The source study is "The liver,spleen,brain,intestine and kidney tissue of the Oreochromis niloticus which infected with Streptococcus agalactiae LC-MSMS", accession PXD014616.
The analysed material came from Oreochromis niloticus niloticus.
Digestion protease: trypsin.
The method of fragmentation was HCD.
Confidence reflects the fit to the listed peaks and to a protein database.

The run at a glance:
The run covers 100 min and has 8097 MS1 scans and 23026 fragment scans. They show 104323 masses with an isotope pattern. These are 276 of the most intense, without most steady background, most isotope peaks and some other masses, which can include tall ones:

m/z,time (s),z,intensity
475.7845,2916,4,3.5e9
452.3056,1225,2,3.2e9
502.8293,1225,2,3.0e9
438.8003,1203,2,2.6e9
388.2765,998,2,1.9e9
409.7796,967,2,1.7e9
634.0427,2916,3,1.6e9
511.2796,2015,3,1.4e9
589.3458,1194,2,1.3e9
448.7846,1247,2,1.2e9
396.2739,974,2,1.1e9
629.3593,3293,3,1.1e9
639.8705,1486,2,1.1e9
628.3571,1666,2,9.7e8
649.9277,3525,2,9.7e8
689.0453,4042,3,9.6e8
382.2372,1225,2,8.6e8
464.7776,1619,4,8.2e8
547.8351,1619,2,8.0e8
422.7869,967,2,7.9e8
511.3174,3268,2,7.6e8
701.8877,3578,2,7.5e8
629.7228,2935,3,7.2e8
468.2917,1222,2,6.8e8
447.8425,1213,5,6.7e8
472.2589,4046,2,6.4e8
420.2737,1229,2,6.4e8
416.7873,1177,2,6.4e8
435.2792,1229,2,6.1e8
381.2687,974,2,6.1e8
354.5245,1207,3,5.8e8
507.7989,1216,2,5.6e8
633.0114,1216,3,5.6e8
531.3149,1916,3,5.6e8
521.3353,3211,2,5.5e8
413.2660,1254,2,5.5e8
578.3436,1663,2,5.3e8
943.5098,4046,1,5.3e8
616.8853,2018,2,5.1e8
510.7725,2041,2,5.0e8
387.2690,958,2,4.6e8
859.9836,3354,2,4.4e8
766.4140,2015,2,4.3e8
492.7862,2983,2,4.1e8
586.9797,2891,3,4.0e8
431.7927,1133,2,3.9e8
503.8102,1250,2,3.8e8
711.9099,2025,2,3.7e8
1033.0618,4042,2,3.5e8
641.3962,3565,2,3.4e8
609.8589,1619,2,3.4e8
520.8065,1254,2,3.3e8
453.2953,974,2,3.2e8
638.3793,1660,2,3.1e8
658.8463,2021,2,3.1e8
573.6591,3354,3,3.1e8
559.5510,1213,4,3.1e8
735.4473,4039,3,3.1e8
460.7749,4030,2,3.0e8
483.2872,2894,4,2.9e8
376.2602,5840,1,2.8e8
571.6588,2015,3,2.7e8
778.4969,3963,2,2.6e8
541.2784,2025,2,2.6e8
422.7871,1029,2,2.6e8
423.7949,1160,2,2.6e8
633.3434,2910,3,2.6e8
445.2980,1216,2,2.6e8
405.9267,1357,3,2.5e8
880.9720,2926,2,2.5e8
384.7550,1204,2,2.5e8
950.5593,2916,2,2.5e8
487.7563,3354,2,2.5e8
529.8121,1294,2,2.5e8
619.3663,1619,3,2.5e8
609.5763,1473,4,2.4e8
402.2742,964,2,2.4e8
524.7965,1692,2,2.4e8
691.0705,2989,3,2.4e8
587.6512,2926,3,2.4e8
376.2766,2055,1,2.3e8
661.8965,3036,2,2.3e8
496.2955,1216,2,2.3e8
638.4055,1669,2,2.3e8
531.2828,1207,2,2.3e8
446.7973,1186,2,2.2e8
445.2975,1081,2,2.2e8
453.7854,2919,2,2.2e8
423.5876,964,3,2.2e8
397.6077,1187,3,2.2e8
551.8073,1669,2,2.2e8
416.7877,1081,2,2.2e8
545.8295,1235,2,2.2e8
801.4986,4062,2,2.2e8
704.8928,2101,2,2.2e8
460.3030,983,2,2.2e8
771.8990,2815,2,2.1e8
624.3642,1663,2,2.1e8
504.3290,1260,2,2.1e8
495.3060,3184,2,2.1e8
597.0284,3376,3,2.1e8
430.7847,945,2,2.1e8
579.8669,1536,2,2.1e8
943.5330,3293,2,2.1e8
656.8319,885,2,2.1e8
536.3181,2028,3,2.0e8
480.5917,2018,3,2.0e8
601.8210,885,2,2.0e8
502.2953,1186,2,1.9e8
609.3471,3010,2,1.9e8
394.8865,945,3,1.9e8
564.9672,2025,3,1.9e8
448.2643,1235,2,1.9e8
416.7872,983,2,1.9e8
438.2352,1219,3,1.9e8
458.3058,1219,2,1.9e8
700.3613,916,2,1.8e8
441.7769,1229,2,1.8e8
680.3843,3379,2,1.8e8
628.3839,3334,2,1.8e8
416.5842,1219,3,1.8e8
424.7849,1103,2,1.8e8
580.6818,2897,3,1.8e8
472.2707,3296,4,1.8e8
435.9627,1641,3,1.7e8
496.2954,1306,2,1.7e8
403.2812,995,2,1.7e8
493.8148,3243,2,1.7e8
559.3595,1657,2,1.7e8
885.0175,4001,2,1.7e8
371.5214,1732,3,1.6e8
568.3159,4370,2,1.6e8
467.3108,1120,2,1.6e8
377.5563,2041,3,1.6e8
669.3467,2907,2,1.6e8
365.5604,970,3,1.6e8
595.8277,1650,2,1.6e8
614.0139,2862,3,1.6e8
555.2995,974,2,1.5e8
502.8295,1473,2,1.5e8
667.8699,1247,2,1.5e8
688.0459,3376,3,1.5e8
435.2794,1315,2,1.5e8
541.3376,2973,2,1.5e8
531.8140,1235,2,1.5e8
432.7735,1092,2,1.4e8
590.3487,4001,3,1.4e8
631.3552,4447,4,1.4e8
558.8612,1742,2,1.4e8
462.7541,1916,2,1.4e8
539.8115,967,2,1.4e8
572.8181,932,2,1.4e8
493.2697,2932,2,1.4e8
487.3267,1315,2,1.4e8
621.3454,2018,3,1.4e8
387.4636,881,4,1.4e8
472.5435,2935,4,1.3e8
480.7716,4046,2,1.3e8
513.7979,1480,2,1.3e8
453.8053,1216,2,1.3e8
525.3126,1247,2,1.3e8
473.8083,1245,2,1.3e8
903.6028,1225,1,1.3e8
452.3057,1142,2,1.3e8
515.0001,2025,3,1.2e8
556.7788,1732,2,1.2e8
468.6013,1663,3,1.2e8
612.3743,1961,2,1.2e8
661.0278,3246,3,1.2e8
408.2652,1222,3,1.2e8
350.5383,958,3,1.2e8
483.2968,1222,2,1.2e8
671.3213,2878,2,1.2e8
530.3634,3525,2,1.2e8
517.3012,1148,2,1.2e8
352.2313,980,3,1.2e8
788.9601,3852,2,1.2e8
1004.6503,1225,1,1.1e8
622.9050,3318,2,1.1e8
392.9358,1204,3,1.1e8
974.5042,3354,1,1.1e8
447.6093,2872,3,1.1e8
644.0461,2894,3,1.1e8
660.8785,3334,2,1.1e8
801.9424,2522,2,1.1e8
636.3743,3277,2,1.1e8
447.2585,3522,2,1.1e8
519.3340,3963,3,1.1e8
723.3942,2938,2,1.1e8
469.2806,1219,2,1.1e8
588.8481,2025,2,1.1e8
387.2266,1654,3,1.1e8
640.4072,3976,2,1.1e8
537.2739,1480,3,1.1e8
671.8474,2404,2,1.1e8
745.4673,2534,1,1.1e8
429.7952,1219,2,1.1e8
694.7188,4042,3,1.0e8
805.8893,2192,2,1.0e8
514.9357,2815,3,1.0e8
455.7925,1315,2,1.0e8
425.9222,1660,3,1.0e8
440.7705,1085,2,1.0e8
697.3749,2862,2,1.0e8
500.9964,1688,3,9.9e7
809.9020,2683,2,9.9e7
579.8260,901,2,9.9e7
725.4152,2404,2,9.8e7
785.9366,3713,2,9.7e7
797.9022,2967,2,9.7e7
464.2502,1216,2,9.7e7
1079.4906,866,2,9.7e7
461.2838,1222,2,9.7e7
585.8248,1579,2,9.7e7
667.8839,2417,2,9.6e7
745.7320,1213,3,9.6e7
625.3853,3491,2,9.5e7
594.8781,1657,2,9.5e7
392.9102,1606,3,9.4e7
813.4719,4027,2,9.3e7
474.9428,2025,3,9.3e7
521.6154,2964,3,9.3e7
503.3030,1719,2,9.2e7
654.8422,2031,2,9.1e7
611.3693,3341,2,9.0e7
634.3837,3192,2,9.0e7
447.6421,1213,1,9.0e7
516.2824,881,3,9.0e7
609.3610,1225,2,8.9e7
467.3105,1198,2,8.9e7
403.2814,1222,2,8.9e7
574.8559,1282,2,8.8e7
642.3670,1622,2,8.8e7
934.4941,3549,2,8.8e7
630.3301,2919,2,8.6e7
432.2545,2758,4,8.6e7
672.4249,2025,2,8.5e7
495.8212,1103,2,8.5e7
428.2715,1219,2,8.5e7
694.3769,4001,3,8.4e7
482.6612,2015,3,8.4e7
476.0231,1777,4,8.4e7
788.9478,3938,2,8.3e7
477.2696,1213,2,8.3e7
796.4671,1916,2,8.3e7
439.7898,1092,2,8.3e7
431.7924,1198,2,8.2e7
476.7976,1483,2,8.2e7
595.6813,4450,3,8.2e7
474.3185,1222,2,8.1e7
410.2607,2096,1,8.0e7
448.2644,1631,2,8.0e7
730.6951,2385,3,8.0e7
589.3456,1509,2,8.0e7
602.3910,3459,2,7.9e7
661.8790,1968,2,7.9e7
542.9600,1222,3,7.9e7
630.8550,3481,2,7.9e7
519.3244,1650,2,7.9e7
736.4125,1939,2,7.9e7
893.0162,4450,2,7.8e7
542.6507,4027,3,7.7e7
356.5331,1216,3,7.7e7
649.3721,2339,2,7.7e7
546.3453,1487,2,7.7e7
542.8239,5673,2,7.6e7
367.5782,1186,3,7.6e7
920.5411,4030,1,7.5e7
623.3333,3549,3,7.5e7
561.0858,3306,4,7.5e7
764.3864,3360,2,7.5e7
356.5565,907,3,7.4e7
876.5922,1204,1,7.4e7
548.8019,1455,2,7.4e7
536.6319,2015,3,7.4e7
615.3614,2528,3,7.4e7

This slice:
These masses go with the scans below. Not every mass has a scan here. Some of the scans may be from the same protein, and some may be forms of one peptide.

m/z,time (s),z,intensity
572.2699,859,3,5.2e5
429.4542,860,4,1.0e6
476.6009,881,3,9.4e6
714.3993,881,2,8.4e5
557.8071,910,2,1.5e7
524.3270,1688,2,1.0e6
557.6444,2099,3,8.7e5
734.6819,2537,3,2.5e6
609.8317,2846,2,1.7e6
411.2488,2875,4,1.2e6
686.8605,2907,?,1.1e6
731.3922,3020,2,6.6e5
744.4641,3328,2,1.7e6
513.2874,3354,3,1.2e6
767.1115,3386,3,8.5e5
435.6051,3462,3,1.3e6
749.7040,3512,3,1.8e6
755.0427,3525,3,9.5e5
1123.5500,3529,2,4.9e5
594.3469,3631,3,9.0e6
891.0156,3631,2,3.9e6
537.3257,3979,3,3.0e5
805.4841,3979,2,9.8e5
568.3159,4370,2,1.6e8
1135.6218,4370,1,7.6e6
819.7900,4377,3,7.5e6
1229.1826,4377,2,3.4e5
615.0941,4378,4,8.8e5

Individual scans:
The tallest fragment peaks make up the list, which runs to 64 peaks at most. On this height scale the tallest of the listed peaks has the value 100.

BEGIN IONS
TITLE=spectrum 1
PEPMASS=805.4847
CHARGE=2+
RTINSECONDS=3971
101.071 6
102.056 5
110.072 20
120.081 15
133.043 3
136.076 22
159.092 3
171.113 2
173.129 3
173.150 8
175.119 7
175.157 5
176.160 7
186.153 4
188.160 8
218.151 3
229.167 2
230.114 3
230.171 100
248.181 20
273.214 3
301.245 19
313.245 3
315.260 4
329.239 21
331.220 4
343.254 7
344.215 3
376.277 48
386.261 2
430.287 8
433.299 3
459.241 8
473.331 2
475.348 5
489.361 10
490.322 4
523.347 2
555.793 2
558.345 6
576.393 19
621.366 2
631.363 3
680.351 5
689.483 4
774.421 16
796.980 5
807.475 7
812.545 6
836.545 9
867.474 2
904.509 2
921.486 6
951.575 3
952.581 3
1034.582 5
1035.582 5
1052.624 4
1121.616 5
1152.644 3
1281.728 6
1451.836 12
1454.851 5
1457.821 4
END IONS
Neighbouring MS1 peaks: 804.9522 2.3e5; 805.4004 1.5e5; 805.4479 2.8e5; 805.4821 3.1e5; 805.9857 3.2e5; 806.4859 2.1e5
Explained peaks: 376.277 y1 +K(+229.16) | 489.361 y2 +L | 576.393 y3 +S | 689.483 y4 +I | 836.545 y5 +F | 951.575 y6 +D | 1052.624 y7 +T | 1281.728 y9 +TQ | 329.239 b1 +(+229.16)-V | 430.287 b2 +T | 558.345 b3 +Q | 774.421 b5 +TD | 921.486 b6 +F | 1034.582 b7 +I | 1121.616 b8 +S | 301.245 a1 | 101.071 imm Q | 120.081 imm F | 230.171 cleaved tag | 952.581 y6 iso1 | 1035.582 b7 iso1
Peptide call: (+229.16)-VTQTDFISLK(+229.16)
Estimated confidence: almost certain

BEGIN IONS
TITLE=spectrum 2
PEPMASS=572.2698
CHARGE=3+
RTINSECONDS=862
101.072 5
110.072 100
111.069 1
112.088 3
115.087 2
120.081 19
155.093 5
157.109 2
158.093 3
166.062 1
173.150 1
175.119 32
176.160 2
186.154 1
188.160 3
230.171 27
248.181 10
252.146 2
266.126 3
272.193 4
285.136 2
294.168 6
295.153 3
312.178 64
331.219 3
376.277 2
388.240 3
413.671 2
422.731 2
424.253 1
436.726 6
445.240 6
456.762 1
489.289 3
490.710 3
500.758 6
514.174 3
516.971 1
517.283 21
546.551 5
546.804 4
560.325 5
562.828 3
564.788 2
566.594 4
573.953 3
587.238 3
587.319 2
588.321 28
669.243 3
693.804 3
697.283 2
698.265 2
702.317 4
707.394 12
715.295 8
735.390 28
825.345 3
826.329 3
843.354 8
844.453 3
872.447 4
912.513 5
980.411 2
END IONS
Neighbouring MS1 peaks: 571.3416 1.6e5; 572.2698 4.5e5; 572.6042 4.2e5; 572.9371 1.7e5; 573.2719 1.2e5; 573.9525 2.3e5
Explained peaks: 175.119 y1 +R | 312.178 y2 +H | 587.238 y4 +C(+57.02)D | 715.295 y5 +Q | 843.354 y6 +Q | 980.411 y7 +H | 490.710 y7++ | 331.219 b1 +(+229.16)-T | 388.240 b2 +G | 517.283 b3 +E | 588.321 b4 +A | 735.390 b5 +F | 872.447 b6 +H | 436.726 b6++ | 500.758 b7++ +Q | 564.788 b8++ +Q | 702.317 b10++ +C(+57.02)D | 157.109 y1-H2O | 158.093 y1-NH3 | 294.168 y2-H2O | 295.153 y2-NH3 | 697.283 y5-H2O | 698.265 y5-NH3 | 825.345 y6-H2O | 826.329 y6-NH3 | 413.671 y6-NH3++ | 693.804 b10-NH3++ | 489.289 a3 | 560.325 a4 | 707.394 a5 | 844.453 a6 | 566.594 parent-NH3+++ | 266.126 internal HQ | 285.136 internal FH | 101.072 imm Q | 110.072 imm H | 112.088 imm R-NH3 | 120.081 imm F | 230.171 cleaved tag
Peptide call: (+229.16)-TGEAFHQQC(+57.02)DHR
Estimated confidence: almost certain

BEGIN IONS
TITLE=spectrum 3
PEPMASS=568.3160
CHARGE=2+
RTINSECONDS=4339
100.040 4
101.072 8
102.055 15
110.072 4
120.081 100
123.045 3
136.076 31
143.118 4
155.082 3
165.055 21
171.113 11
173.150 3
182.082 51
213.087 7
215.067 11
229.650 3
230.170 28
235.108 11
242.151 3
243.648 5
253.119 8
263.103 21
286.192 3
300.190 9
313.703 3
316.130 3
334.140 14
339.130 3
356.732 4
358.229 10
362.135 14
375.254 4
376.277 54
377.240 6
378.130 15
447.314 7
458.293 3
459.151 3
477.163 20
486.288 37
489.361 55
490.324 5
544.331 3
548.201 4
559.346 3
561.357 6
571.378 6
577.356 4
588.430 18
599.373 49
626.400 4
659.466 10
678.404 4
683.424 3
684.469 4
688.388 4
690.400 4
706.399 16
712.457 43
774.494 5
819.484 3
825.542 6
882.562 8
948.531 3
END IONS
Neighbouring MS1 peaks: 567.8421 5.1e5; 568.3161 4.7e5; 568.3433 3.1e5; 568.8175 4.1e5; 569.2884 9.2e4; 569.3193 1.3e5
Explained peaks: 376.277 y1 +K(+229.16) | 489.361 y2 +L | 588.430 y3 +V | 659.466 y4 +A | 774.494 y5 +D | 100.040 b1 +(+42.01)-G | 215.067 b2 +D | 362.135 b3 +F | 477.163 b4 +D | 548.201 b5 +A | 459.151 b4-H2O | 334.140 a3 | 378.130 internal DFD | 120.081 imm F | 230.170 cleaved tag
Peptide call: (+42.01)-GDFDAVLK(+229.16)
Estimated confidence: almost certain

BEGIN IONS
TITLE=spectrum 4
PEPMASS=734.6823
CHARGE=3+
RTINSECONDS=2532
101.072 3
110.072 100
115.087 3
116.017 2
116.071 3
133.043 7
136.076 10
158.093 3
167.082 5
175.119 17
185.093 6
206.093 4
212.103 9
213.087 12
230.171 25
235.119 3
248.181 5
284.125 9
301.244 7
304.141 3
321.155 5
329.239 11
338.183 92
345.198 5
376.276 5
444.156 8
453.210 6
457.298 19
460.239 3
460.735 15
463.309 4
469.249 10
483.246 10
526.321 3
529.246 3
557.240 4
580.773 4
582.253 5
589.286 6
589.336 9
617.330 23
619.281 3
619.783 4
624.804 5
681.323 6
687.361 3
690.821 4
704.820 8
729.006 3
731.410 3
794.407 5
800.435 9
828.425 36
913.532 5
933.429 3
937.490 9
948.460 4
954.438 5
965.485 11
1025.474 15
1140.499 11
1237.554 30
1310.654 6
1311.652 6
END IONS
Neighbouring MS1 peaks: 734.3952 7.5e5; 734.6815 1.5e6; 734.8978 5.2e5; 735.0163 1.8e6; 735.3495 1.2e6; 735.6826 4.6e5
Explained peaks: 175.119 y1 +R | 338.183 y2 +Y | 453.210 y3 +D | 582.253 y4 +E | 681.323 y5 +V | 794.407 y6 +L | 954.438 y7 +C(+57.02) | 1025.474 y8 +A | 1140.499 y9 +D | 1237.554 y10 +P | 619.281 y10++ | 329.239 b1 +(+229.16)-V | 457.298 b2 +Q | 617.330 b3 +C(+57.02) | 828.425 b5 +PN | 965.485 b6 +H | 483.246 b6++ | 589.286 b8++ +PD | 624.804 b9++ +A | 704.820 b10++ +C(+57.02) | 158.093 y1-NH3 | 321.155 y2-NH3 | 948.460 b6-NH3 | 580.773 b8-NH3++ | 301.244 a1 | 589.336 a3 | 800.435 a5 | 937.490 a6 | 729.006 parent-NH3+++ | 185.093 internal PD-CO | 212.103 internal PN | 213.087 internal PD | 235.119 internal HP | 284.125 internal PDA | 444.156 internal PDAC(+57.02) | 557.240 internal PDAC(+57.02)L | 101.072 imm Q | 110.072 imm H | 133.043 imm C(cam) | 136.076 imm Y | 230.171 cleaved tag | 619.783 y10++ iso1
Peptide call: (+229.16)-VQC(+57.02)PNHPDAC(+57.02)LVEDYR
Estimated confidence: almost certain

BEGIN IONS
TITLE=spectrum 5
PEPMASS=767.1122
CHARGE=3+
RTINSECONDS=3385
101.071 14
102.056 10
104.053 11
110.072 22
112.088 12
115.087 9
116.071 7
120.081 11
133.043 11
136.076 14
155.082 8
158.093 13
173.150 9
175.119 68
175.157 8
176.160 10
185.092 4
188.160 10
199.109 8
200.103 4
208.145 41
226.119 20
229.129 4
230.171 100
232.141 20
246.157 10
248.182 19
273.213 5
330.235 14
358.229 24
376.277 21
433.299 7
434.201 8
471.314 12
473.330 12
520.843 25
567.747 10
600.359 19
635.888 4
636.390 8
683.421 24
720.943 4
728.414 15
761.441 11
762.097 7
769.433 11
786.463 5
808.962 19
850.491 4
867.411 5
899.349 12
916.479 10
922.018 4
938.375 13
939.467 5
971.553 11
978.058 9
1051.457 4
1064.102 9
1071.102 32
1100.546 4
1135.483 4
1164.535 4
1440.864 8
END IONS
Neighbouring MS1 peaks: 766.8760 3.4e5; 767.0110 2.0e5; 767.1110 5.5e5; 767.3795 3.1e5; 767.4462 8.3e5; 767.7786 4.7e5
Explained peaks: 175.119 y1 +R | 246.157 y2 +A | 683.421 y6 | 520.843 y7++ +K(+229.16) | 635.888 y9++ +TE | 1440.864 y11 +GL | 720.943 y11++ | 786.463 y12++ +M | 850.491 y13++ +Q | 971.553 y15++ +LE | 358.229 b1 +(+229.16)-Q | 471.314 b2 +L | 600.359 b3 +E | 728.414 b4 +Q | 916.479 b6 +MG | 808.962 b10++ | 978.058 b13++ +PQL | 158.093 y1-NH3 | 229.129 y2-NH3 | 330.235 a1 | 761.441 parent-NH3+++ | 101.071 imm Q | 102.056 imm E | 104.053 imm M | 112.088 imm R-NH3 | 230.171 cleaved tag
Peptide call: (+229.16)-QLEQMGLTEK(+229.16)PQLVAR
Estimated confidence: almost certain

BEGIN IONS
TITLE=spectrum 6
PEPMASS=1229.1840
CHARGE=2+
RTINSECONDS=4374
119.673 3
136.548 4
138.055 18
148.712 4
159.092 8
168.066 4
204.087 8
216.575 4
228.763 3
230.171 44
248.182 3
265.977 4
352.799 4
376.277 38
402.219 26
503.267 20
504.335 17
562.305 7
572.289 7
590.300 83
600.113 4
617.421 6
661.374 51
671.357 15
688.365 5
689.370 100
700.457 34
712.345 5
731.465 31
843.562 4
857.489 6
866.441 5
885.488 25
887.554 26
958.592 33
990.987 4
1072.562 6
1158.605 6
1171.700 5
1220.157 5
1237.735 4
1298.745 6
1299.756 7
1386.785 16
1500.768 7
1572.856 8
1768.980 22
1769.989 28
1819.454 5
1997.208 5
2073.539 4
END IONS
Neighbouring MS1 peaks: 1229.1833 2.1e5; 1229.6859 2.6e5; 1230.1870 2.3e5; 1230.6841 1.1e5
Explained peaks: 376.277 y1 +K(+229.16) | 504.335 y2 +Q | 617.421 y3 +L | 731.465 y4 +N | 887.554 y6 +GV | 958.592 y7 +A | 1171.700 y9 +NV | 1299.756 y11 +GA | 1386.785 y12 +S | 1572.856 y13 +W | 1768.980 y15 +PV | 402.219 b2 +(+229.16)-GD | 503.267 b3 +T | 590.300 b4 +S | 689.370 b5 +V | 885.488 b7 +PV | 1158.605 b9 +WS | 572.289 b4-H2O | 671.357 b5-H2O | 562.305 a4 | 661.374 a5 | 857.489 a7 | 159.092 imm W | 230.171 cleaved tag | 1769.989 y15 iso1
Peptide call: (+229.16)-GDTSVPVWSGANVAGVNLQK(+229.16)
Estimated confidence: almost certain

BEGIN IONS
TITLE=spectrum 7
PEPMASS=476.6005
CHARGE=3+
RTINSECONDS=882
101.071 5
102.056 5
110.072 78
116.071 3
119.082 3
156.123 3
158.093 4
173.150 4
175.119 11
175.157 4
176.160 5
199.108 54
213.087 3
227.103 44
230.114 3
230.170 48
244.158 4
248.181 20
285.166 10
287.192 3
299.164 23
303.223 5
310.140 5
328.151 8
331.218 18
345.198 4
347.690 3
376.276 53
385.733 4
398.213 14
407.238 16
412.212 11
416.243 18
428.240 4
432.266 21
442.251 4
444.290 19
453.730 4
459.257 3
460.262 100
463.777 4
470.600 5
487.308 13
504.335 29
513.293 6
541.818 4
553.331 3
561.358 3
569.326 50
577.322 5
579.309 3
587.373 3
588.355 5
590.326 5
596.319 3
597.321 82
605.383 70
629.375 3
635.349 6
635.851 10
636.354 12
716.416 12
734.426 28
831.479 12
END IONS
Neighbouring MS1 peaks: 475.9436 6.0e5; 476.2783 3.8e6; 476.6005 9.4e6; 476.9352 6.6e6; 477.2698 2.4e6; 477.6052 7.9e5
Explained peaks: 376.276 y1 +K(+229.16) | 504.335 y2 +Q | 605.383 y3 +T | 734.426 y4 +E | 831.479 y5 +P | 416.243 y5++ | 331.218 b1 +(+229.16)-T | 460.262 b2 +E | 597.321 b3 +H | 299.164 b3++ | 347.690 b4++ +P | 412.212 b5++ +E | 487.308 y2-NH3 | 244.158 y2-NH3++ | 587.373 y3-H2O | 588.355 y3-NH3 | 716.416 y4-H2O | 407.238 y5-H2O++ | 442.251 b2-H2O | 579.309 b3-H2O | 453.730 b6-H2O++ | 303.223 a1 | 432.266 a2 | 569.326 a3 | 470.600 parent-H2O+++ | 199.108 internal PE-CO | 227.103 internal PE | 230.114 internal TQ | 310.140 internal PET-H2O | 328.151 internal PET | 101.071 imm Q | 102.056 imm E | 110.072 imm H | 230.170 cleaved tag
Peptide call: (+229.16)-TEHPETQK(+229.16)
Estimated confidence: almost certain

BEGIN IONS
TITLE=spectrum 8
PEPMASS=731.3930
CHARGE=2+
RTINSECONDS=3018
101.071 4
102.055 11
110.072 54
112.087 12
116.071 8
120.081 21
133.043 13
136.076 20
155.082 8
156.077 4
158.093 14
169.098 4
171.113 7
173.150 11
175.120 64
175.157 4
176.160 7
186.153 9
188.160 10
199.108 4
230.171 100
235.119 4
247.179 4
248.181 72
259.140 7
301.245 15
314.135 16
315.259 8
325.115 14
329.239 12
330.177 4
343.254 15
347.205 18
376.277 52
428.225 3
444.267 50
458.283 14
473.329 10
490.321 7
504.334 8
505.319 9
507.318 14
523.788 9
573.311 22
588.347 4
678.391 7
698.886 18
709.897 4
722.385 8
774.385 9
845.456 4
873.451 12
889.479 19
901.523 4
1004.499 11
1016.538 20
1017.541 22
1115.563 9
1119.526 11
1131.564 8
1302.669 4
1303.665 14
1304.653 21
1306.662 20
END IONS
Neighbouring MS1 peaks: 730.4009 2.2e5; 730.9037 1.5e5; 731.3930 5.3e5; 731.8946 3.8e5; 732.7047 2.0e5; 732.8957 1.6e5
Explained peaks: 175.120 y1 +R | 347.205 y3 +AT | 889.479 y8 | 1004.499 y9 +D | 1119.526 y10 +D | 343.254 b1 +(+229.16)-L | 458.283 b2 +D | 573.311 b3 +D | 774.385 b5 +NS | 873.451 b6 +V | 158.093 y1-NH3 | 259.140 y2-NH3 | 330.177 y3-NH3 | 315.259 a1 | 845.456 a6 | 722.385 parent-H2O++ | 102.055 imm E | 112.087 imm R-NH3 | 230.171 cleaved tag
Peptide call: (+229.16)-LDDNSVLEATR
Estimated confidence: almost certain

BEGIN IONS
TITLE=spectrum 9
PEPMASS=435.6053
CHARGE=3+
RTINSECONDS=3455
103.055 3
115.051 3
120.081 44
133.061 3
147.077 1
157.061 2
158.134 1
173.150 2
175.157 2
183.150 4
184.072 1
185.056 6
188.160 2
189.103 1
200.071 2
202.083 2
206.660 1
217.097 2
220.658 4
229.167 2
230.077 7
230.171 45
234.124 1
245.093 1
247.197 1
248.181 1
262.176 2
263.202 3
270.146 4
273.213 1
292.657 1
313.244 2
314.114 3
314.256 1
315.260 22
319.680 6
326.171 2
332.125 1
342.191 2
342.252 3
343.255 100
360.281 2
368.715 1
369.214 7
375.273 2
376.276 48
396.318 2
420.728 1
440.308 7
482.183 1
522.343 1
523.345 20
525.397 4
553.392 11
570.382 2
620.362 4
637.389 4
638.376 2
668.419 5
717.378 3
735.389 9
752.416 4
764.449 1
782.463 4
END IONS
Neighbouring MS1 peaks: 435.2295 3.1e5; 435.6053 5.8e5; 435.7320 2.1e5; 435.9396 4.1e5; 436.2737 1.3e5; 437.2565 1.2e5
Explained peaks: 376.276 y1 +K(+229.16) | 523.345 y2 +F | 262.176 y2++ | 637.389 y3 +N | 752.416 y4 +N(+0.98) | 343.255 b1 +(+229.16)-I | 440.308 b2 +P | 553.392 b3 +I | 668.419 b4 +N(+0.98) | 782.463 b5 +N | 620.362 y3-NH3 | 735.389 y4-NH3 | 764.449 b5-H2O | 315.260 a1 | 525.397 a3 | 202.083 internal N(+0.98)N-CO | 230.077 internal N(+0.98)N | 326.171 internal PIN(+0.98) | 120.081 imm F | 230.171 cleaved tag
Peptide call: (+229.16)-IPIN(+0.98)NFK(+229.16)
Estimated confidence: almost certain

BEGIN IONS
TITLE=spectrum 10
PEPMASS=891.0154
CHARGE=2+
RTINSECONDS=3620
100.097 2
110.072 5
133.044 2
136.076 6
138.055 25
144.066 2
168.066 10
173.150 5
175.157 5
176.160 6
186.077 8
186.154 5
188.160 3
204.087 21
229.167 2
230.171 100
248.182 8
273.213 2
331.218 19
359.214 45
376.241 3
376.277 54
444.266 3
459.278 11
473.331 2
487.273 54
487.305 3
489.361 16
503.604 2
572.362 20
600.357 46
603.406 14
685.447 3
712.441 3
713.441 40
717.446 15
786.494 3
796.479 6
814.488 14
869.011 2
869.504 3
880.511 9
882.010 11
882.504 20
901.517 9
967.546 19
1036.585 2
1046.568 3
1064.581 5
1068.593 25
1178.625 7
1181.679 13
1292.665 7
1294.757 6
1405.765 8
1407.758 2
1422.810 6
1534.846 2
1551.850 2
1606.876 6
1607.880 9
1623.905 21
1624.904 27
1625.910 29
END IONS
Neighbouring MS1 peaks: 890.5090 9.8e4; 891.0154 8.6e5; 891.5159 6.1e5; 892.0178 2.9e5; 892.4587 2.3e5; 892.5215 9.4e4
Explained peaks: 376.277 y1 +K(+229.16) | 489.361 y2 +L | 603.406 y3 +N | 717.446 y4 +N | 880.511 y5 +Y | 967.546 y6 +S | 1068.593 y7 +T | 1181.679 y8 +L | 1294.757 y9 +L | 1422.810 y10 +Q | 359.214 b1 +(+229.16)-E | 487.273 b2 +Q | 600.357 b3 +L | 713.441 b4 +L | 814.488 b5 +T | 901.517 b6 +S | 1064.581 b7 +Y | 1178.625 b8 +N | 1292.665 b9 +N | 1405.765 b10 +L | 796.479 b5-H2O | 1046.568 b7-H2O | 331.218 a1 | 459.278 a2 | 572.362 a3 | 685.447 a4 | 786.494 a5 | 1036.585 a7 | 882.010 parent-H2O++ | 882.504 parent-NH3++ | 136.076 imm Y | 230.171 cleaved tag
Peptide call: (+229.16)-EQLLTSYNNLK(+229.16)
Estimated confidence: almost certain

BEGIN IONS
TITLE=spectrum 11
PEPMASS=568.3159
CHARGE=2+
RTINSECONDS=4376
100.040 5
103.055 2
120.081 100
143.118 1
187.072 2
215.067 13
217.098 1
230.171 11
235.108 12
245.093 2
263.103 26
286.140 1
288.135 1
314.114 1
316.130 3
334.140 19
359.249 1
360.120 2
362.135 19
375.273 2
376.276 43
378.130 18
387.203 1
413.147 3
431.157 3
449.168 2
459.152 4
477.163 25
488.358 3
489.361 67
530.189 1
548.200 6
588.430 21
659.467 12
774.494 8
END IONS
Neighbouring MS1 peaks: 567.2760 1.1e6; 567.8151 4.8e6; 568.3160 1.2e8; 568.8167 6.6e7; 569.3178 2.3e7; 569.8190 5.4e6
The same precursor as scan 3. The peaks in common include scan 3's b3, b4, b5, y1, y2, y3, y4 and y5.
Explained peaks: 376.276 y1 +K(+229.16) | 489.361 y2 +L | 588.430 y3 +V | 659.467 y4 +A | 774.494 y5 +D | 100.040 b1 +(+42.01)-G | 215.067 b2 +D | 362.135 b3 +F | 477.163 b4 +D | 548.200 b5 +A | 359.249 y1-NH3 | 459.152 b4-H2O | 530.189 b5-H2O | 187.072 a2 | 334.140 a3 | 449.168 a4 | 235.108 internal DF-CO | 263.103 internal DF | 286.140 internal DAV | 378.130 internal DFD | 120.081 imm F | 230.171 cleaved tag
Peptide call: (+42.01)-GDFDAVLK(+229.16)
Estimated confidence: almost certain

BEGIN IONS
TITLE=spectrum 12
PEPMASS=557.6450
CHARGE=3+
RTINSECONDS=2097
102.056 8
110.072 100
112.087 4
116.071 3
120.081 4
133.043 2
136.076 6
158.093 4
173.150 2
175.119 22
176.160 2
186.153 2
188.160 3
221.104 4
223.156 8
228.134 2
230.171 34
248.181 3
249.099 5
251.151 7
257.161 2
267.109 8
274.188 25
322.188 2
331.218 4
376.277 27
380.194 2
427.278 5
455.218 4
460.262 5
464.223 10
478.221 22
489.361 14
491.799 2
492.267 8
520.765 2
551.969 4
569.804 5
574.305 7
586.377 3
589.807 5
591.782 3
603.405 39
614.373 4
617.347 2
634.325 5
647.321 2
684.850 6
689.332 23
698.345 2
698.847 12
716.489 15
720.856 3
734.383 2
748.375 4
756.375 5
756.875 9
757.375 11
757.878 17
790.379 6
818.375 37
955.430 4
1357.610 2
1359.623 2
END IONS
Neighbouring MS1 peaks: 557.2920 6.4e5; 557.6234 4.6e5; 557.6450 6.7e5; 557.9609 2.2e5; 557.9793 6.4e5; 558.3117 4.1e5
Explained peaks: 376.277 y1 +K(+229.16) | 489.361 y2 +L | 603.405 y3 +N | 716.489 y4 +I | 427.278 y5++ +H | 491.799 y6++ +E | 331.218 b1 +(+229.16)-T | 460.262 b2 +E | 574.305 b3 +N | 586.377 y3-NH3 | 380.194 internal EHI | 102.056 imm E | 110.072 imm H | 230.171 cleaved tag
Peptide call: (+229.16)-TENNEHINLK(+229.16) isolated at M+1
Estimated confidence: less likely
Other contenders: (+229.16)-C(+57.02)APEMHLINK(+229.16) (less likely); (+229.16)-C(+57.02)APEMHLNIK(+229.16) (less likely)

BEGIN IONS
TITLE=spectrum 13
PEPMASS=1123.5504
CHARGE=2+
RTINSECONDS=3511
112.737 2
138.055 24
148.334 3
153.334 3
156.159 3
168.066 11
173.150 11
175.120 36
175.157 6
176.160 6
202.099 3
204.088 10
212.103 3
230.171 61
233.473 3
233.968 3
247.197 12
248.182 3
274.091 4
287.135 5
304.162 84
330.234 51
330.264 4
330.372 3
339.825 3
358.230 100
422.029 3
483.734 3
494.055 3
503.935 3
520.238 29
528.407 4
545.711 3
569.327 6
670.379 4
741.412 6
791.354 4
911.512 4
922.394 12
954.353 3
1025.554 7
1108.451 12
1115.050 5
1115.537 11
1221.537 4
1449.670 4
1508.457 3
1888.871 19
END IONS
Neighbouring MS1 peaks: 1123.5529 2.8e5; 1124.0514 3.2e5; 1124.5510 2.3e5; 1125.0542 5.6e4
Explained peaks: 175.120 y1 +R | 304.162 y2 +E | 520.238 y4 +TD | 791.354 y7 +GVD | 922.394 y8 +M | 1108.451 y10 +GE | 1221.537 y11 +I | 1888.871 y18 | 358.230 b1 +(+229.16)-Q | 569.327 b3 +PN | 670.379 b4 +T | 741.412 b5 +A | 911.512 b7 +GL | 1025.554 b8 +N | 287.135 y2-NH3 | 330.234 a1 | 1115.050 parent-NH3++ | 212.103 internal PN | 230.171 cleaved tag
Peptide call: (+229.16)-QPNTAGLNIGEMGVDTDER
Estimated confidence: almost certain

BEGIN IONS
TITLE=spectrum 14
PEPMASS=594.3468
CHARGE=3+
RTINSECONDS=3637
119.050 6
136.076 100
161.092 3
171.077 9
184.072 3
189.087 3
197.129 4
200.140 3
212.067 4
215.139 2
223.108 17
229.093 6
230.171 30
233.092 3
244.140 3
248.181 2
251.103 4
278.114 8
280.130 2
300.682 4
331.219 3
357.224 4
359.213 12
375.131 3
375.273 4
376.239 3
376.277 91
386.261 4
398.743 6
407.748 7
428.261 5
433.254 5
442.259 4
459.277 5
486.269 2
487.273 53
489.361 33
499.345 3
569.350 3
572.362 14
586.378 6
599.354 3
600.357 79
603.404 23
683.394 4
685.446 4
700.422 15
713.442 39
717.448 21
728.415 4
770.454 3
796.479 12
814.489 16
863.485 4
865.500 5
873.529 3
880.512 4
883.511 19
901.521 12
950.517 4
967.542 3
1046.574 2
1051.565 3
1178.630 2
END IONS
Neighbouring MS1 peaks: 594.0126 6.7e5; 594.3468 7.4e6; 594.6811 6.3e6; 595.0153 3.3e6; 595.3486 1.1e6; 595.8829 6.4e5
The same neutral mass as scan 10, at another charge and at about the same time. Shared peaks include scan 10's b6, b8, y1, y2, y3, y4, y5 and y6.
Explained peaks: 376.277 y1 +K(+229.16) | 489.361 y2 +L | 603.404 y3 +N | 717.448 y4 +N | 880.512 y5 +Y | 967.542 y6 +S | 359.213 b1 +(+229.16)-E | 487.273 b2 +Q | 600.357 b3 +L | 713.442 b4 +L | 814.489 b5 +T | 901.521 b6 +S | 1178.630 b8 +YN | 586.378 y3-NH3 | 700.422 y4-NH3 | 863.485 y5-NH3 | 950.517 y6-NH3 | 1051.565 y7-NH3 | 796.479 b5-H2O | 883.511 b6-H2O | 1046.574 b7-H2O | 331.219 a1 | 459.277 a2 | 572.362 a3 | 685.446 a4 | 873.529 a6 | 161.092 internal TS-CO | 171.077 internal TS-H2O | 189.087 internal TS | 197.129 internal LT-H2O | 215.139 internal LT | 223.108 internal SY-CO | 229.093 internal NN | 233.092 internal SY-H2O | 251.103 internal SY | 278.114 internal YN | 136.076 imm Y | 230.171 cleaved tag
Peptide call: (+229.16)-EQLLTSYNNLK(+229.16)
Estimated confidence: almost certain

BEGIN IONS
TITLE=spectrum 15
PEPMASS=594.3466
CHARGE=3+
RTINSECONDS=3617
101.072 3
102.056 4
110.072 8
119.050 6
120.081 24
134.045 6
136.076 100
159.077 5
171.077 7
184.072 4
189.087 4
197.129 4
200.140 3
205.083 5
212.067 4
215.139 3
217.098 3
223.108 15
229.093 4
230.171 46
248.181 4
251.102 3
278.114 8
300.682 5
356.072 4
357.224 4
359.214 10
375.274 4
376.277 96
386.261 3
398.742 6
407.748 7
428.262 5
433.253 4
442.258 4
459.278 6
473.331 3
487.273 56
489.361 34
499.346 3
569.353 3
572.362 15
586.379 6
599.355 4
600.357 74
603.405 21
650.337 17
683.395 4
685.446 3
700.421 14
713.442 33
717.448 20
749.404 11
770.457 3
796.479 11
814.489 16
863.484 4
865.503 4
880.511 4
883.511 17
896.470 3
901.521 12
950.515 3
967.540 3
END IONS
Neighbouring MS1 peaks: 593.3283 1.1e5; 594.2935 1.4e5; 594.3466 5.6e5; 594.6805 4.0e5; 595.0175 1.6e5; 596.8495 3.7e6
Same precursor as scan 14 and at about the same time. The peaks in common include that scan's b5, b6, y1, y2, y3, y4, y5 and y6.
Explained peaks: 376.277 y1 +K(+229.16) | 489.361 y2 +L | 603.405 y3 +N | 717.448 y4 +N | 880.511 y5 +Y | 967.540 y6 +S | 359.214 b1 +(+229.16)-E | 487.273 b2 +Q | 600.357 b3 +L | 713.442 b4 +L | 814.489 b5 +T | 901.521 b6 +S | 586.379 y3-NH3 | 700.421 y4-NH3 | 863.484 y5-NH3 | 950.515 y6-NH3 | 796.479 b5-H2O | 883.511 b6-H2O | 459.278 a2 | 572.362 a3 | 685.446 a4 | 171.077 internal TS-H2O | 189.087 internal TS | 197.129 internal LT-H2O | 215.139 internal LT | 223.108 internal SY-CO | 229.093 internal NN | 251.102 internal SY | 278.114 internal YN | 101.072 imm Q | 102.056 imm E | 136.076 imm Y | 230.171 cleaved tag
Peptide call: (+229.16)-EQLLTSYNNLK(+229.16)
Estimated confidence: almost certain

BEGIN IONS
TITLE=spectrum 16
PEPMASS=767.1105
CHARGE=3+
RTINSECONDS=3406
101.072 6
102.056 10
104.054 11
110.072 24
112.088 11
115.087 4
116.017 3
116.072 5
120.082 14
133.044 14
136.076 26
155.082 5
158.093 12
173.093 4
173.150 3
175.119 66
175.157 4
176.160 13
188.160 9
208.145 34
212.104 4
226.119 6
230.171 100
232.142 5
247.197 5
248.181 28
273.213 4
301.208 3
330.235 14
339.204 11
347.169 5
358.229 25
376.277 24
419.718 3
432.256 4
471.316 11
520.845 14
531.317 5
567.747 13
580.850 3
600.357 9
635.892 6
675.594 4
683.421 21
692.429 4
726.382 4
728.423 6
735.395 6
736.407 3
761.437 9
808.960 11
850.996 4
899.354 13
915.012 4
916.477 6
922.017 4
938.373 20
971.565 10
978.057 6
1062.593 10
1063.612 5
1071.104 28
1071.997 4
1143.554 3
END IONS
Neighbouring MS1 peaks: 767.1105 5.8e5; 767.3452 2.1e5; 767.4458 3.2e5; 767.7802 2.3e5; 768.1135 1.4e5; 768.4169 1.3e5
The same precursor as scan 5 and at about the same time. Shared peaks include scan 5's b6, b10++, b13++, y1, y6, y7++, y9++ and y15++.
Explained peaks: 175.119 y1 +R | 683.421 y6 | 520.845 y7++ +K(+229.16) | 635.892 y9++ +TE | 692.429 y10++ +L | 915.012 y14++ | 971.565 y15++ +L | 358.229 b1 +(+229.16)-Q | 471.316 b2 +L | 600.357 b3 +E | 728.423 b4 +Q | 916.477 b6 +MG | 808.960 b10++ | 978.057 b13++ +PQL | 158.093 y1-NH3 | 330.235 a1 | 761.437 parent-NH3+++ | 339.204 internal PQL | 101.072 imm Q | 102.056 imm E | 104.054 imm M | 112.088 imm R-NH3 | 230.171 cleaved tag
Peptide call: (+229.16)-QLEQMGLTEK(+229.16)PQLVAR
Estimated confidence: almost certain

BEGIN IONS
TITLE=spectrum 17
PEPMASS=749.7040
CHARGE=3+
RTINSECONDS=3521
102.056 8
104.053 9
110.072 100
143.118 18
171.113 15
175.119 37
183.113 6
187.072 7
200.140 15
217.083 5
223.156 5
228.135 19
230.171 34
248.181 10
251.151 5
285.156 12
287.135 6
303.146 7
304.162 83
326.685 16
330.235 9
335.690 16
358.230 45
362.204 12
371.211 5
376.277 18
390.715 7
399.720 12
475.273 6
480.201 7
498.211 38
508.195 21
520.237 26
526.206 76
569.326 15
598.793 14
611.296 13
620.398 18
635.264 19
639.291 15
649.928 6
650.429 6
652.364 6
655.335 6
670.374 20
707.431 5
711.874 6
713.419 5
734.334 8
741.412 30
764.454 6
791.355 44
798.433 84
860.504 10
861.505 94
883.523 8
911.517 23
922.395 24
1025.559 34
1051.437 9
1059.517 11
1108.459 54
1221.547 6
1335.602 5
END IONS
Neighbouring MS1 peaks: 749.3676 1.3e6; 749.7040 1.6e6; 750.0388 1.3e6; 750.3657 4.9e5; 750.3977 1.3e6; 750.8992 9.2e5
Explained peaks: 175.119 y1 +R | 304.162 y2 +E | 520.237 y4 +TD | 635.264 y5 +D | 734.334 y6 +V | 791.355 y7 +G | 922.395 y8 +M | 1051.437 y9 +E | 1108.459 y10 +G | 1221.547 y11 +I | 358.230 b1 +(+229.16)-Q | 569.326 b3 +PN | 670.374 b4 +T | 741.412 b5 +A | 798.433 b6 +G | 911.517 b7 +L | 1025.559 b8 +N | 287.135 y2-NH3 | 652.364 b4-H2O | 330.235 a1 | 713.419 a5 | 883.523 a7 | 143.118 internal GL-CO | 171.113 internal GL | 187.072 internal GE | 200.140 internal LN-CO | 217.083 internal DT | 228.135 internal LN | 285.156 internal GLN | 102.056 imm E | 104.053 imm M | 230.171 cleaved tag
Peptide call: (+229.16)-QPNTAGLNIGEMGVDTDER isolated at M+1
Estimated confidence: almost certain

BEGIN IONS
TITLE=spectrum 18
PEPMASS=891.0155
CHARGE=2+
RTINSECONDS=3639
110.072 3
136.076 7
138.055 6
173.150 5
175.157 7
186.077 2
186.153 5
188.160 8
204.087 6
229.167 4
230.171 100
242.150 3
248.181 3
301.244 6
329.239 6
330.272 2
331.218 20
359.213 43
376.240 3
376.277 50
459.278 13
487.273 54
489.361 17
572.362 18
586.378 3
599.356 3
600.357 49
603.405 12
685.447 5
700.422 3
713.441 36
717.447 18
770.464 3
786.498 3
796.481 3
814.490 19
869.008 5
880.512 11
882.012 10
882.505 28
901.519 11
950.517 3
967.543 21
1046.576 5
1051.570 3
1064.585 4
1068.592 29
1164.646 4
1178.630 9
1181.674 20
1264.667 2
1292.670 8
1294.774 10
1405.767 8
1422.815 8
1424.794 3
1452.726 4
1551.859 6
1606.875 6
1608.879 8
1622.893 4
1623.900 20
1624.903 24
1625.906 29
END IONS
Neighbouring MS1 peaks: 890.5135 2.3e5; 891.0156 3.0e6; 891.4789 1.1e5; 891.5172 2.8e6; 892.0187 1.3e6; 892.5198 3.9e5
The same precursor as scan 10 and at about the same time. Recurring here: scan 10's y2, y3, y4, y5, y6, y7, y8 and y10.
Explained peaks: 376.277 y1 +K(+229.16) | 489.361 y2 +L | 603.405 y3 +N | 717.447 y4 +N | 880.512 y5 +Y | 967.543 y6 +S | 1068.592 y7 +T | 1181.674 y8 +L | 1422.815 y10 +QL | 359.213 b1 +(+229.16)-E | 487.273 b2 +Q | 600.357 b3 +L | 713.441 b4 +L | 814.490 b5 +T | 901.519 b6 +S | 1064.585 b7 +Y | 1178.630 b8 +N | 1292.670 b9 +N | 1405.767 b10 +L | 586.378 y3-NH3 | 700.422 y4-NH3 | 950.517 y6-NH3 | 1051.570 y7-NH3 | 1164.646 y8-NH3 | 796.481 b5-H2O | 1046.576 b7-H2O | 331.218 a1 | 459.278 a2 | 572.362 a3 | 685.447 a4 | 786.498 a5 | 882.012 parent-H2O++ | 882.505 parent-NH3++ | 242.150 internal QL | 136.076 imm Y | 230.171 cleaved tag
Peptide call: (+229.16)-EQLLTSYNNLK(+229.16)
Estimated confidence: almost certain

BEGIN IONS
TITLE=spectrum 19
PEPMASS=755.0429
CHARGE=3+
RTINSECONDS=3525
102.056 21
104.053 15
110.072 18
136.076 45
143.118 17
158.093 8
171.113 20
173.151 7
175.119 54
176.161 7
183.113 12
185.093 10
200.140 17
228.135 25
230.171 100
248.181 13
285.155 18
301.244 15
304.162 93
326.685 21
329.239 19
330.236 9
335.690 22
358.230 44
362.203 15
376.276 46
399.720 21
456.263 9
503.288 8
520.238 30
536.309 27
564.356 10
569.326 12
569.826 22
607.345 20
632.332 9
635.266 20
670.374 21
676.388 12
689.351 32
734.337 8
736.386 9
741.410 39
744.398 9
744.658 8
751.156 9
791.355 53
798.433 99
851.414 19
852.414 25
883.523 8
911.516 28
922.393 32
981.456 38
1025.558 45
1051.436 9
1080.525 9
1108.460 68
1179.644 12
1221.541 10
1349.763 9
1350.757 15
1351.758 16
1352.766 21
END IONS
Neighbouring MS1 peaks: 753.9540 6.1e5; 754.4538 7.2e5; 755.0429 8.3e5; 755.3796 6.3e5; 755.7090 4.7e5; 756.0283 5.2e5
Explained peaks: 175.119 y1 +R | 304.162 y2 +E | 520.238 y4 +TD | 635.266 y5 +D | 734.337 y6 +V | 791.355 y7 +G | 358.230 b1 +(+229.16)-Q | 569.326 b3 +PN | 670.374 b4 +T | 741.410 b5 +A | 798.433 b6 +G | 911.516 b7 +L | 1025.558 b8 +N | 158.093 y1-NH3 | 330.236 a1 | 883.523 a7 | 285.155 internal GLN | 102.056 imm E | 104.053 imm M | 230.171 cleaved tag
Peptide call: (+229.16)-QPNTAGLNIGEM(+15.99)GVDTDER isolated at M+1
Estimated confidence: highly likely

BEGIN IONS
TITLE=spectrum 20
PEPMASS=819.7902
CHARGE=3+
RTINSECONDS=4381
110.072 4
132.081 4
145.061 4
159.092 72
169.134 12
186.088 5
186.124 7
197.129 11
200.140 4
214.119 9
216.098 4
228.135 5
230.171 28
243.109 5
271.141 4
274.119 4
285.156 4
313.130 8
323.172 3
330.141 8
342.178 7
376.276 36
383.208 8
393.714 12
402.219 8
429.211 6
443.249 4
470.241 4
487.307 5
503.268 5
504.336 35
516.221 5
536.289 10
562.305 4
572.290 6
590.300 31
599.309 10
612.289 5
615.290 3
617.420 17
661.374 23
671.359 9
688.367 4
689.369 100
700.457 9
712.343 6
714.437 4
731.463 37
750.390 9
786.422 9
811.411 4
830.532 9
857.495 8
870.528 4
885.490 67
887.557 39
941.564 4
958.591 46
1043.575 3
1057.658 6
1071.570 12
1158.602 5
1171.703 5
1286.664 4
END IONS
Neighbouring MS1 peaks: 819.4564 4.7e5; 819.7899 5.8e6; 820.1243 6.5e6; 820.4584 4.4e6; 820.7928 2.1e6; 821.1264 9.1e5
Same neutral mass as scan 6, in a different charge state and at about the same time. Shared peaks include scan 6's b9, y1, y2, y3, y4, y6, y7 and y9.
Explained peaks: 376.276 y1 +K(+229.16) | 504.336 y2 +Q | 617.420 y3 +L | 731.463 y4 +N | 830.532 y5 +V | 887.557 y6 +G | 958.591 y7 +A | 1057.658 y8 +V | 1171.703 y9 +N | 402.219 b2 +(+229.16)-GD | 503.268 b3 +T | 590.300 b4 +S | 689.369 b5 +V | 786.422 b6 +P | 885.490 b7 +V | 1071.570 b8 +W | 1158.602 b9 +S | 1286.664 b11 +GA | 487.307 y2-NH3 | 714.437 y4-NH3 | 870.528 y6-NH3 | 941.564 y7-NH3 | 572.290 b4-H2O | 671.359 b5-H2O | 562.305 a4 | 661.374 a5 | 857.495 a7 | 1043.575 a8 | 145.061 internal SG | 169.134 internal VP-CO | 186.088 internal AN | 186.124 internal NV-CO | 197.129 internal VP | 200.140 internal NL-CO | 214.119 internal NV | 216.098 internal SGA | 228.135 internal NL | 243.109 internal GAN | 271.141 internal GVN | 274.119 internal WS | 285.156 internal ANV | 330.141 internal SGAN | 342.178 internal GANV | 383.208 internal PVW | 470.241 internal PVWS | 159.092 imm W | 230.171 cleaved tag
Peptide call: (+229.16)-GDTSVPVWSGANVAGVNLQK(+229.16)
Estimated confidence: almost certain

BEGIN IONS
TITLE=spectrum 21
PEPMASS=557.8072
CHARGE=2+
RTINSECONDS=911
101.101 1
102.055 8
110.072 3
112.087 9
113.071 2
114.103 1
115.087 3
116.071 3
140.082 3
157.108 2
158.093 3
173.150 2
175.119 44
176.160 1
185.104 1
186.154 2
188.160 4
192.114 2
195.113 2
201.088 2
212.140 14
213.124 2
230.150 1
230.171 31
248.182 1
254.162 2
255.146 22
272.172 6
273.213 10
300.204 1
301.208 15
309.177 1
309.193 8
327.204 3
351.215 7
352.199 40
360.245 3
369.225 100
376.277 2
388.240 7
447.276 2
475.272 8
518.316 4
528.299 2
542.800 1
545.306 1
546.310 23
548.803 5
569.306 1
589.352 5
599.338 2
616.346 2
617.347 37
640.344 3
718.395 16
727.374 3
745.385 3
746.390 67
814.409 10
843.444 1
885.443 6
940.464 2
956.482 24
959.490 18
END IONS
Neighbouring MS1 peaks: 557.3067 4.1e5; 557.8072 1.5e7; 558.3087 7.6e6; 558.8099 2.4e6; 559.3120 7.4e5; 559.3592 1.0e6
Explained peaks: 175.119 y1 +R | 272.172 y2 +P | 369.225 y3 +P | 569.306 y5 +AE | 640.344 y6 +A | 727.374 y7 +S | 814.409 y8 +S | 301.208 b1 +(+229.16)-A | 388.240 b2 +S | 475.272 b3 +S | 546.310 b4 +A | 617.347 b5 +A | 746.390 b6 +E | 843.444 b7 +P | 157.108 y1-H2O | 158.093 y1-NH3 | 254.162 y2-H2O | 255.146 y2-NH3 | 351.215 y3-H2O | 352.199 y3-NH3 | 528.299 b4-H2O | 599.338 b5-H2O | 273.213 a1 | 360.245 a2 | 447.276 a3 | 518.316 a4 | 589.352 a5 | 718.395 a6 | 548.803 parent-H2O++ | 195.113 internal PP | 201.088 internal AE | 102.055 imm E | 112.087 imm R-NH3 | 230.171 cleaved tag
Peptide call: (+229.16)-ASSAAEPPR
Estimated confidence: almost certain

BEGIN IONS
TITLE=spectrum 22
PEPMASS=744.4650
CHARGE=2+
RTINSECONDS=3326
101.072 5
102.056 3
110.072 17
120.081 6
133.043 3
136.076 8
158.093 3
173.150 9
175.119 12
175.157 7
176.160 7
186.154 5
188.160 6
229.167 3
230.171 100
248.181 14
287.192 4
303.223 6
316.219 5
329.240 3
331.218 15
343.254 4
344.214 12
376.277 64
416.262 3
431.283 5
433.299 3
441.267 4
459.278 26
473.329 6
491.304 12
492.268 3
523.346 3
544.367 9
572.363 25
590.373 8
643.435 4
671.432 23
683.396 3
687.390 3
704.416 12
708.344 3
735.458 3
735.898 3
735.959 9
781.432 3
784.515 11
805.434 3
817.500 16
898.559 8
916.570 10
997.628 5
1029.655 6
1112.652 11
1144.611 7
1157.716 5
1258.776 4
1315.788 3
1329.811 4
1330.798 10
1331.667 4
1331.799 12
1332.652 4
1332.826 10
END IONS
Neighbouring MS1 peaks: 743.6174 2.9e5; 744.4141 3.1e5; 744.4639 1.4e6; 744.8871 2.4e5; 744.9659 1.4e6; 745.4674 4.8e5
Explained peaks: 376.277 y1 +K(+229.16) | 491.304 y2 +D | 590.373 y3 +V | 704.416 y4 +N | 817.500 y5 +L | 916.570 y6 +V | 1029.655 y7 +L | 1157.716 y8 +Q | 331.218 b1 +(+229.16)-T | 459.278 b2 +Q | 572.363 b3 +L | 671.432 b4 +V | 784.515 b5 +L | 898.559 b6 +N | 997.628 b7 +V | 1112.652 b8 +D | 687.390 y4-NH3 | 441.267 b2-H2O | 303.223 a1 | 431.283 a2 | 544.367 a3 | 643.435 a4 | 735.458 parent-H2O++ | 735.959 parent-NH3++ | 101.072 imm Q | 230.171 cleaved tag
Peptide call: (+229.16)-TQLVLNVDK(+229.16)
Estimated confidence: almost certain

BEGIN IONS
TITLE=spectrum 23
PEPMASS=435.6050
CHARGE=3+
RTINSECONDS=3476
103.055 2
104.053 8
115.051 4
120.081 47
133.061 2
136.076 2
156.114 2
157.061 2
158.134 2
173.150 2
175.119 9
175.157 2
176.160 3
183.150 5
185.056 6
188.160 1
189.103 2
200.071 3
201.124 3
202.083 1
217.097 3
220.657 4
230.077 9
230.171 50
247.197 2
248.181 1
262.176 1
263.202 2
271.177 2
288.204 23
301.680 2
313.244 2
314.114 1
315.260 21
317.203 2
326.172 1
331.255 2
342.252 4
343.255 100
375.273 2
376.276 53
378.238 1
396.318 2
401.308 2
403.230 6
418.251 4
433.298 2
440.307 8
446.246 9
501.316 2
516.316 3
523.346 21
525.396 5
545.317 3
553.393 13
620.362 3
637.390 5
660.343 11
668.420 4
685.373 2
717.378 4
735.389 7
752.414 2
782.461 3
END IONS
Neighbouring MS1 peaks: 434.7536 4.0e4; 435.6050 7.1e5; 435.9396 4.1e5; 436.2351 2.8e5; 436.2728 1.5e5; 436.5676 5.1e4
The same precursor as scan 9 and at about the same time. Shared peaks include scan 9's b3, b4, b5, y1, y2, y2++, y3 and y4.
Explained peaks: 376.276 y1 +K(+229.16) | 523.346 y2 +F | 262.176 y2++ | 637.390 y3 +N | 752.414 y4 +N(+0.98) | 343.255 b1 +(+229.16)-I | 440.307 b2 +P | 553.393 b3 +I | 668.420 b4 +N(+0.98) | 782.461 b5 +N | 620.362 y3-NH3 | 735.389 y4-NH3 | 315.260 a1 | 525.396 a3 | 202.083 internal N(+0.98)N-CO | 230.077 internal N(+0.98)N | 326.172 internal PIN(+0.98) | 120.081 imm F | 230.171 cleaved tag
Peptide call: (+229.16)-IPIN(+0.98)NFK(+229.16)
Estimated confidence: almost certain

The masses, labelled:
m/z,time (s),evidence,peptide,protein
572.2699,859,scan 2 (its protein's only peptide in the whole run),(+229.16)-TGEAFHQQC(+57.02)DHR,Interferon-induced protein 44-like (I3K9J1) (rests on one peptide)
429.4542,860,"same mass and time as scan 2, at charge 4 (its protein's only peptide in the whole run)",(+229.16)-TGEAFHQQC(+57.02)DHR,Interferon-induced protein 44-like (I3K9J1) (rests on one peptide)
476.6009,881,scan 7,(+229.16)-TEHPETQK(+229.16),Myoglobin (A0A669BDX9)
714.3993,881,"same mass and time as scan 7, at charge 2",(+229.16)-TEHPETQK(+229.16),Myoglobin (A0A669BDX9)
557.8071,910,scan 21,(+229.16)-ASSAAEPPR,LDHB
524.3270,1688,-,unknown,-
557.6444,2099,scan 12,(+229.16)-TENNEHINLK(+229.16) isolated at M+1 (only a guess),-
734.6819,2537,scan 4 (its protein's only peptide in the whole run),(+229.16)-VQC(+57.02)PNHPDAC(+57.02)LVEDYR,GTF2B (rests on one peptide)
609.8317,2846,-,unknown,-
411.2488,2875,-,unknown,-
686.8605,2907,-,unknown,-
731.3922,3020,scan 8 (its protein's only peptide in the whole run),(+229.16)-LDDNSVLEATR,PALM2 and AKAP2 fusion (I3J8G3) (rests on one peptide)
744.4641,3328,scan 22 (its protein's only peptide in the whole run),(+229.16)-TQLVLNVDK(+229.16),VTI1A (rests on one peptide)
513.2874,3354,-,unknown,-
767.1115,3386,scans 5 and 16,(+229.16)-QLEQMGLTEK(+229.16)PQLVAR,SYNJ1
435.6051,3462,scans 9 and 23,(+229.16)-IPIN(+0.98)NFK(+229.16),Myoglobin (A0A669BDX9)
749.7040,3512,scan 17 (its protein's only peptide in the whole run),(+229.16)-QPNTAGLNIGEMGVDTDER isolated at M+1,GSR (rests on one peptide)
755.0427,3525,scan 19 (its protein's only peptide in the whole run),(+229.16)-QPNTAGLNIGEM(+15.99)GVDTDER isolated at M+1,GSR (rests on one peptide)
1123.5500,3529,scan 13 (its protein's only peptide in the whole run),(+229.16)-QPNTAGLNIGEMGVDTDER,GSR (rests on one peptide)
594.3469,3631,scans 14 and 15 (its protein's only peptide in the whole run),(+229.16)-EQLLTSYNNLK(+229.16),C-type lectin domain-containing protein (A0A669D415) (rests on one peptide)
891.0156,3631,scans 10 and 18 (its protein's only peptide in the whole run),(+229.16)-EQLLTSYNNLK(+229.16),C-type lectin domain-containing protein (A0A669D415) (rests on one peptide)
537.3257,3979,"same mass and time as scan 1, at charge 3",(+229.16)-VTQTDFISLK(+229.16),SYNJ1
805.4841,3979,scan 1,(+229.16)-VTQTDFISLK(+229.16),SYNJ1
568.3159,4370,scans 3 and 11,(+42.01)-GDFDAVLK(+229.16),Myoglobin (A0A669BDX9)
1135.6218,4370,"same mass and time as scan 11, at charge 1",(+42.01)-GDFDAVLK(+229.16),Myoglobin (A0A669BDX9)
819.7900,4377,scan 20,(+229.16)-GDTSVPVWSGANVAGVNLQK(+229.16),LDHB
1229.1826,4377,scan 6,(+229.16)-GDTSVPVWSGANVAGVNLQK(+229.16),LDHB
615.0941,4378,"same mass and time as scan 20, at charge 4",(+229.16)-GDTSVPVWSGANVAGVNLQK(+229.16),LDHB

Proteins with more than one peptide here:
- Scans 1, 5 and 16: 2 peptides of Synaptojanin-1 (SYNJ1, A0A669EJG4). These scans cover residues 98-107 and 407-422 of its 1683 residues.
- Scans 3, 7, 9, 11 and 23: 3 peptides of Myoglobin (mb, A0A669BDX9). These scans cover residues 53-60, 82-89 and 146-152 of its 198 residues.
- Scans 6, 20 and 21: 2 peptides of L-lactate dehydrogenase (LDHB, I3JPS3). These scans cover residues 31-39 and 213-232 of its 352 residues.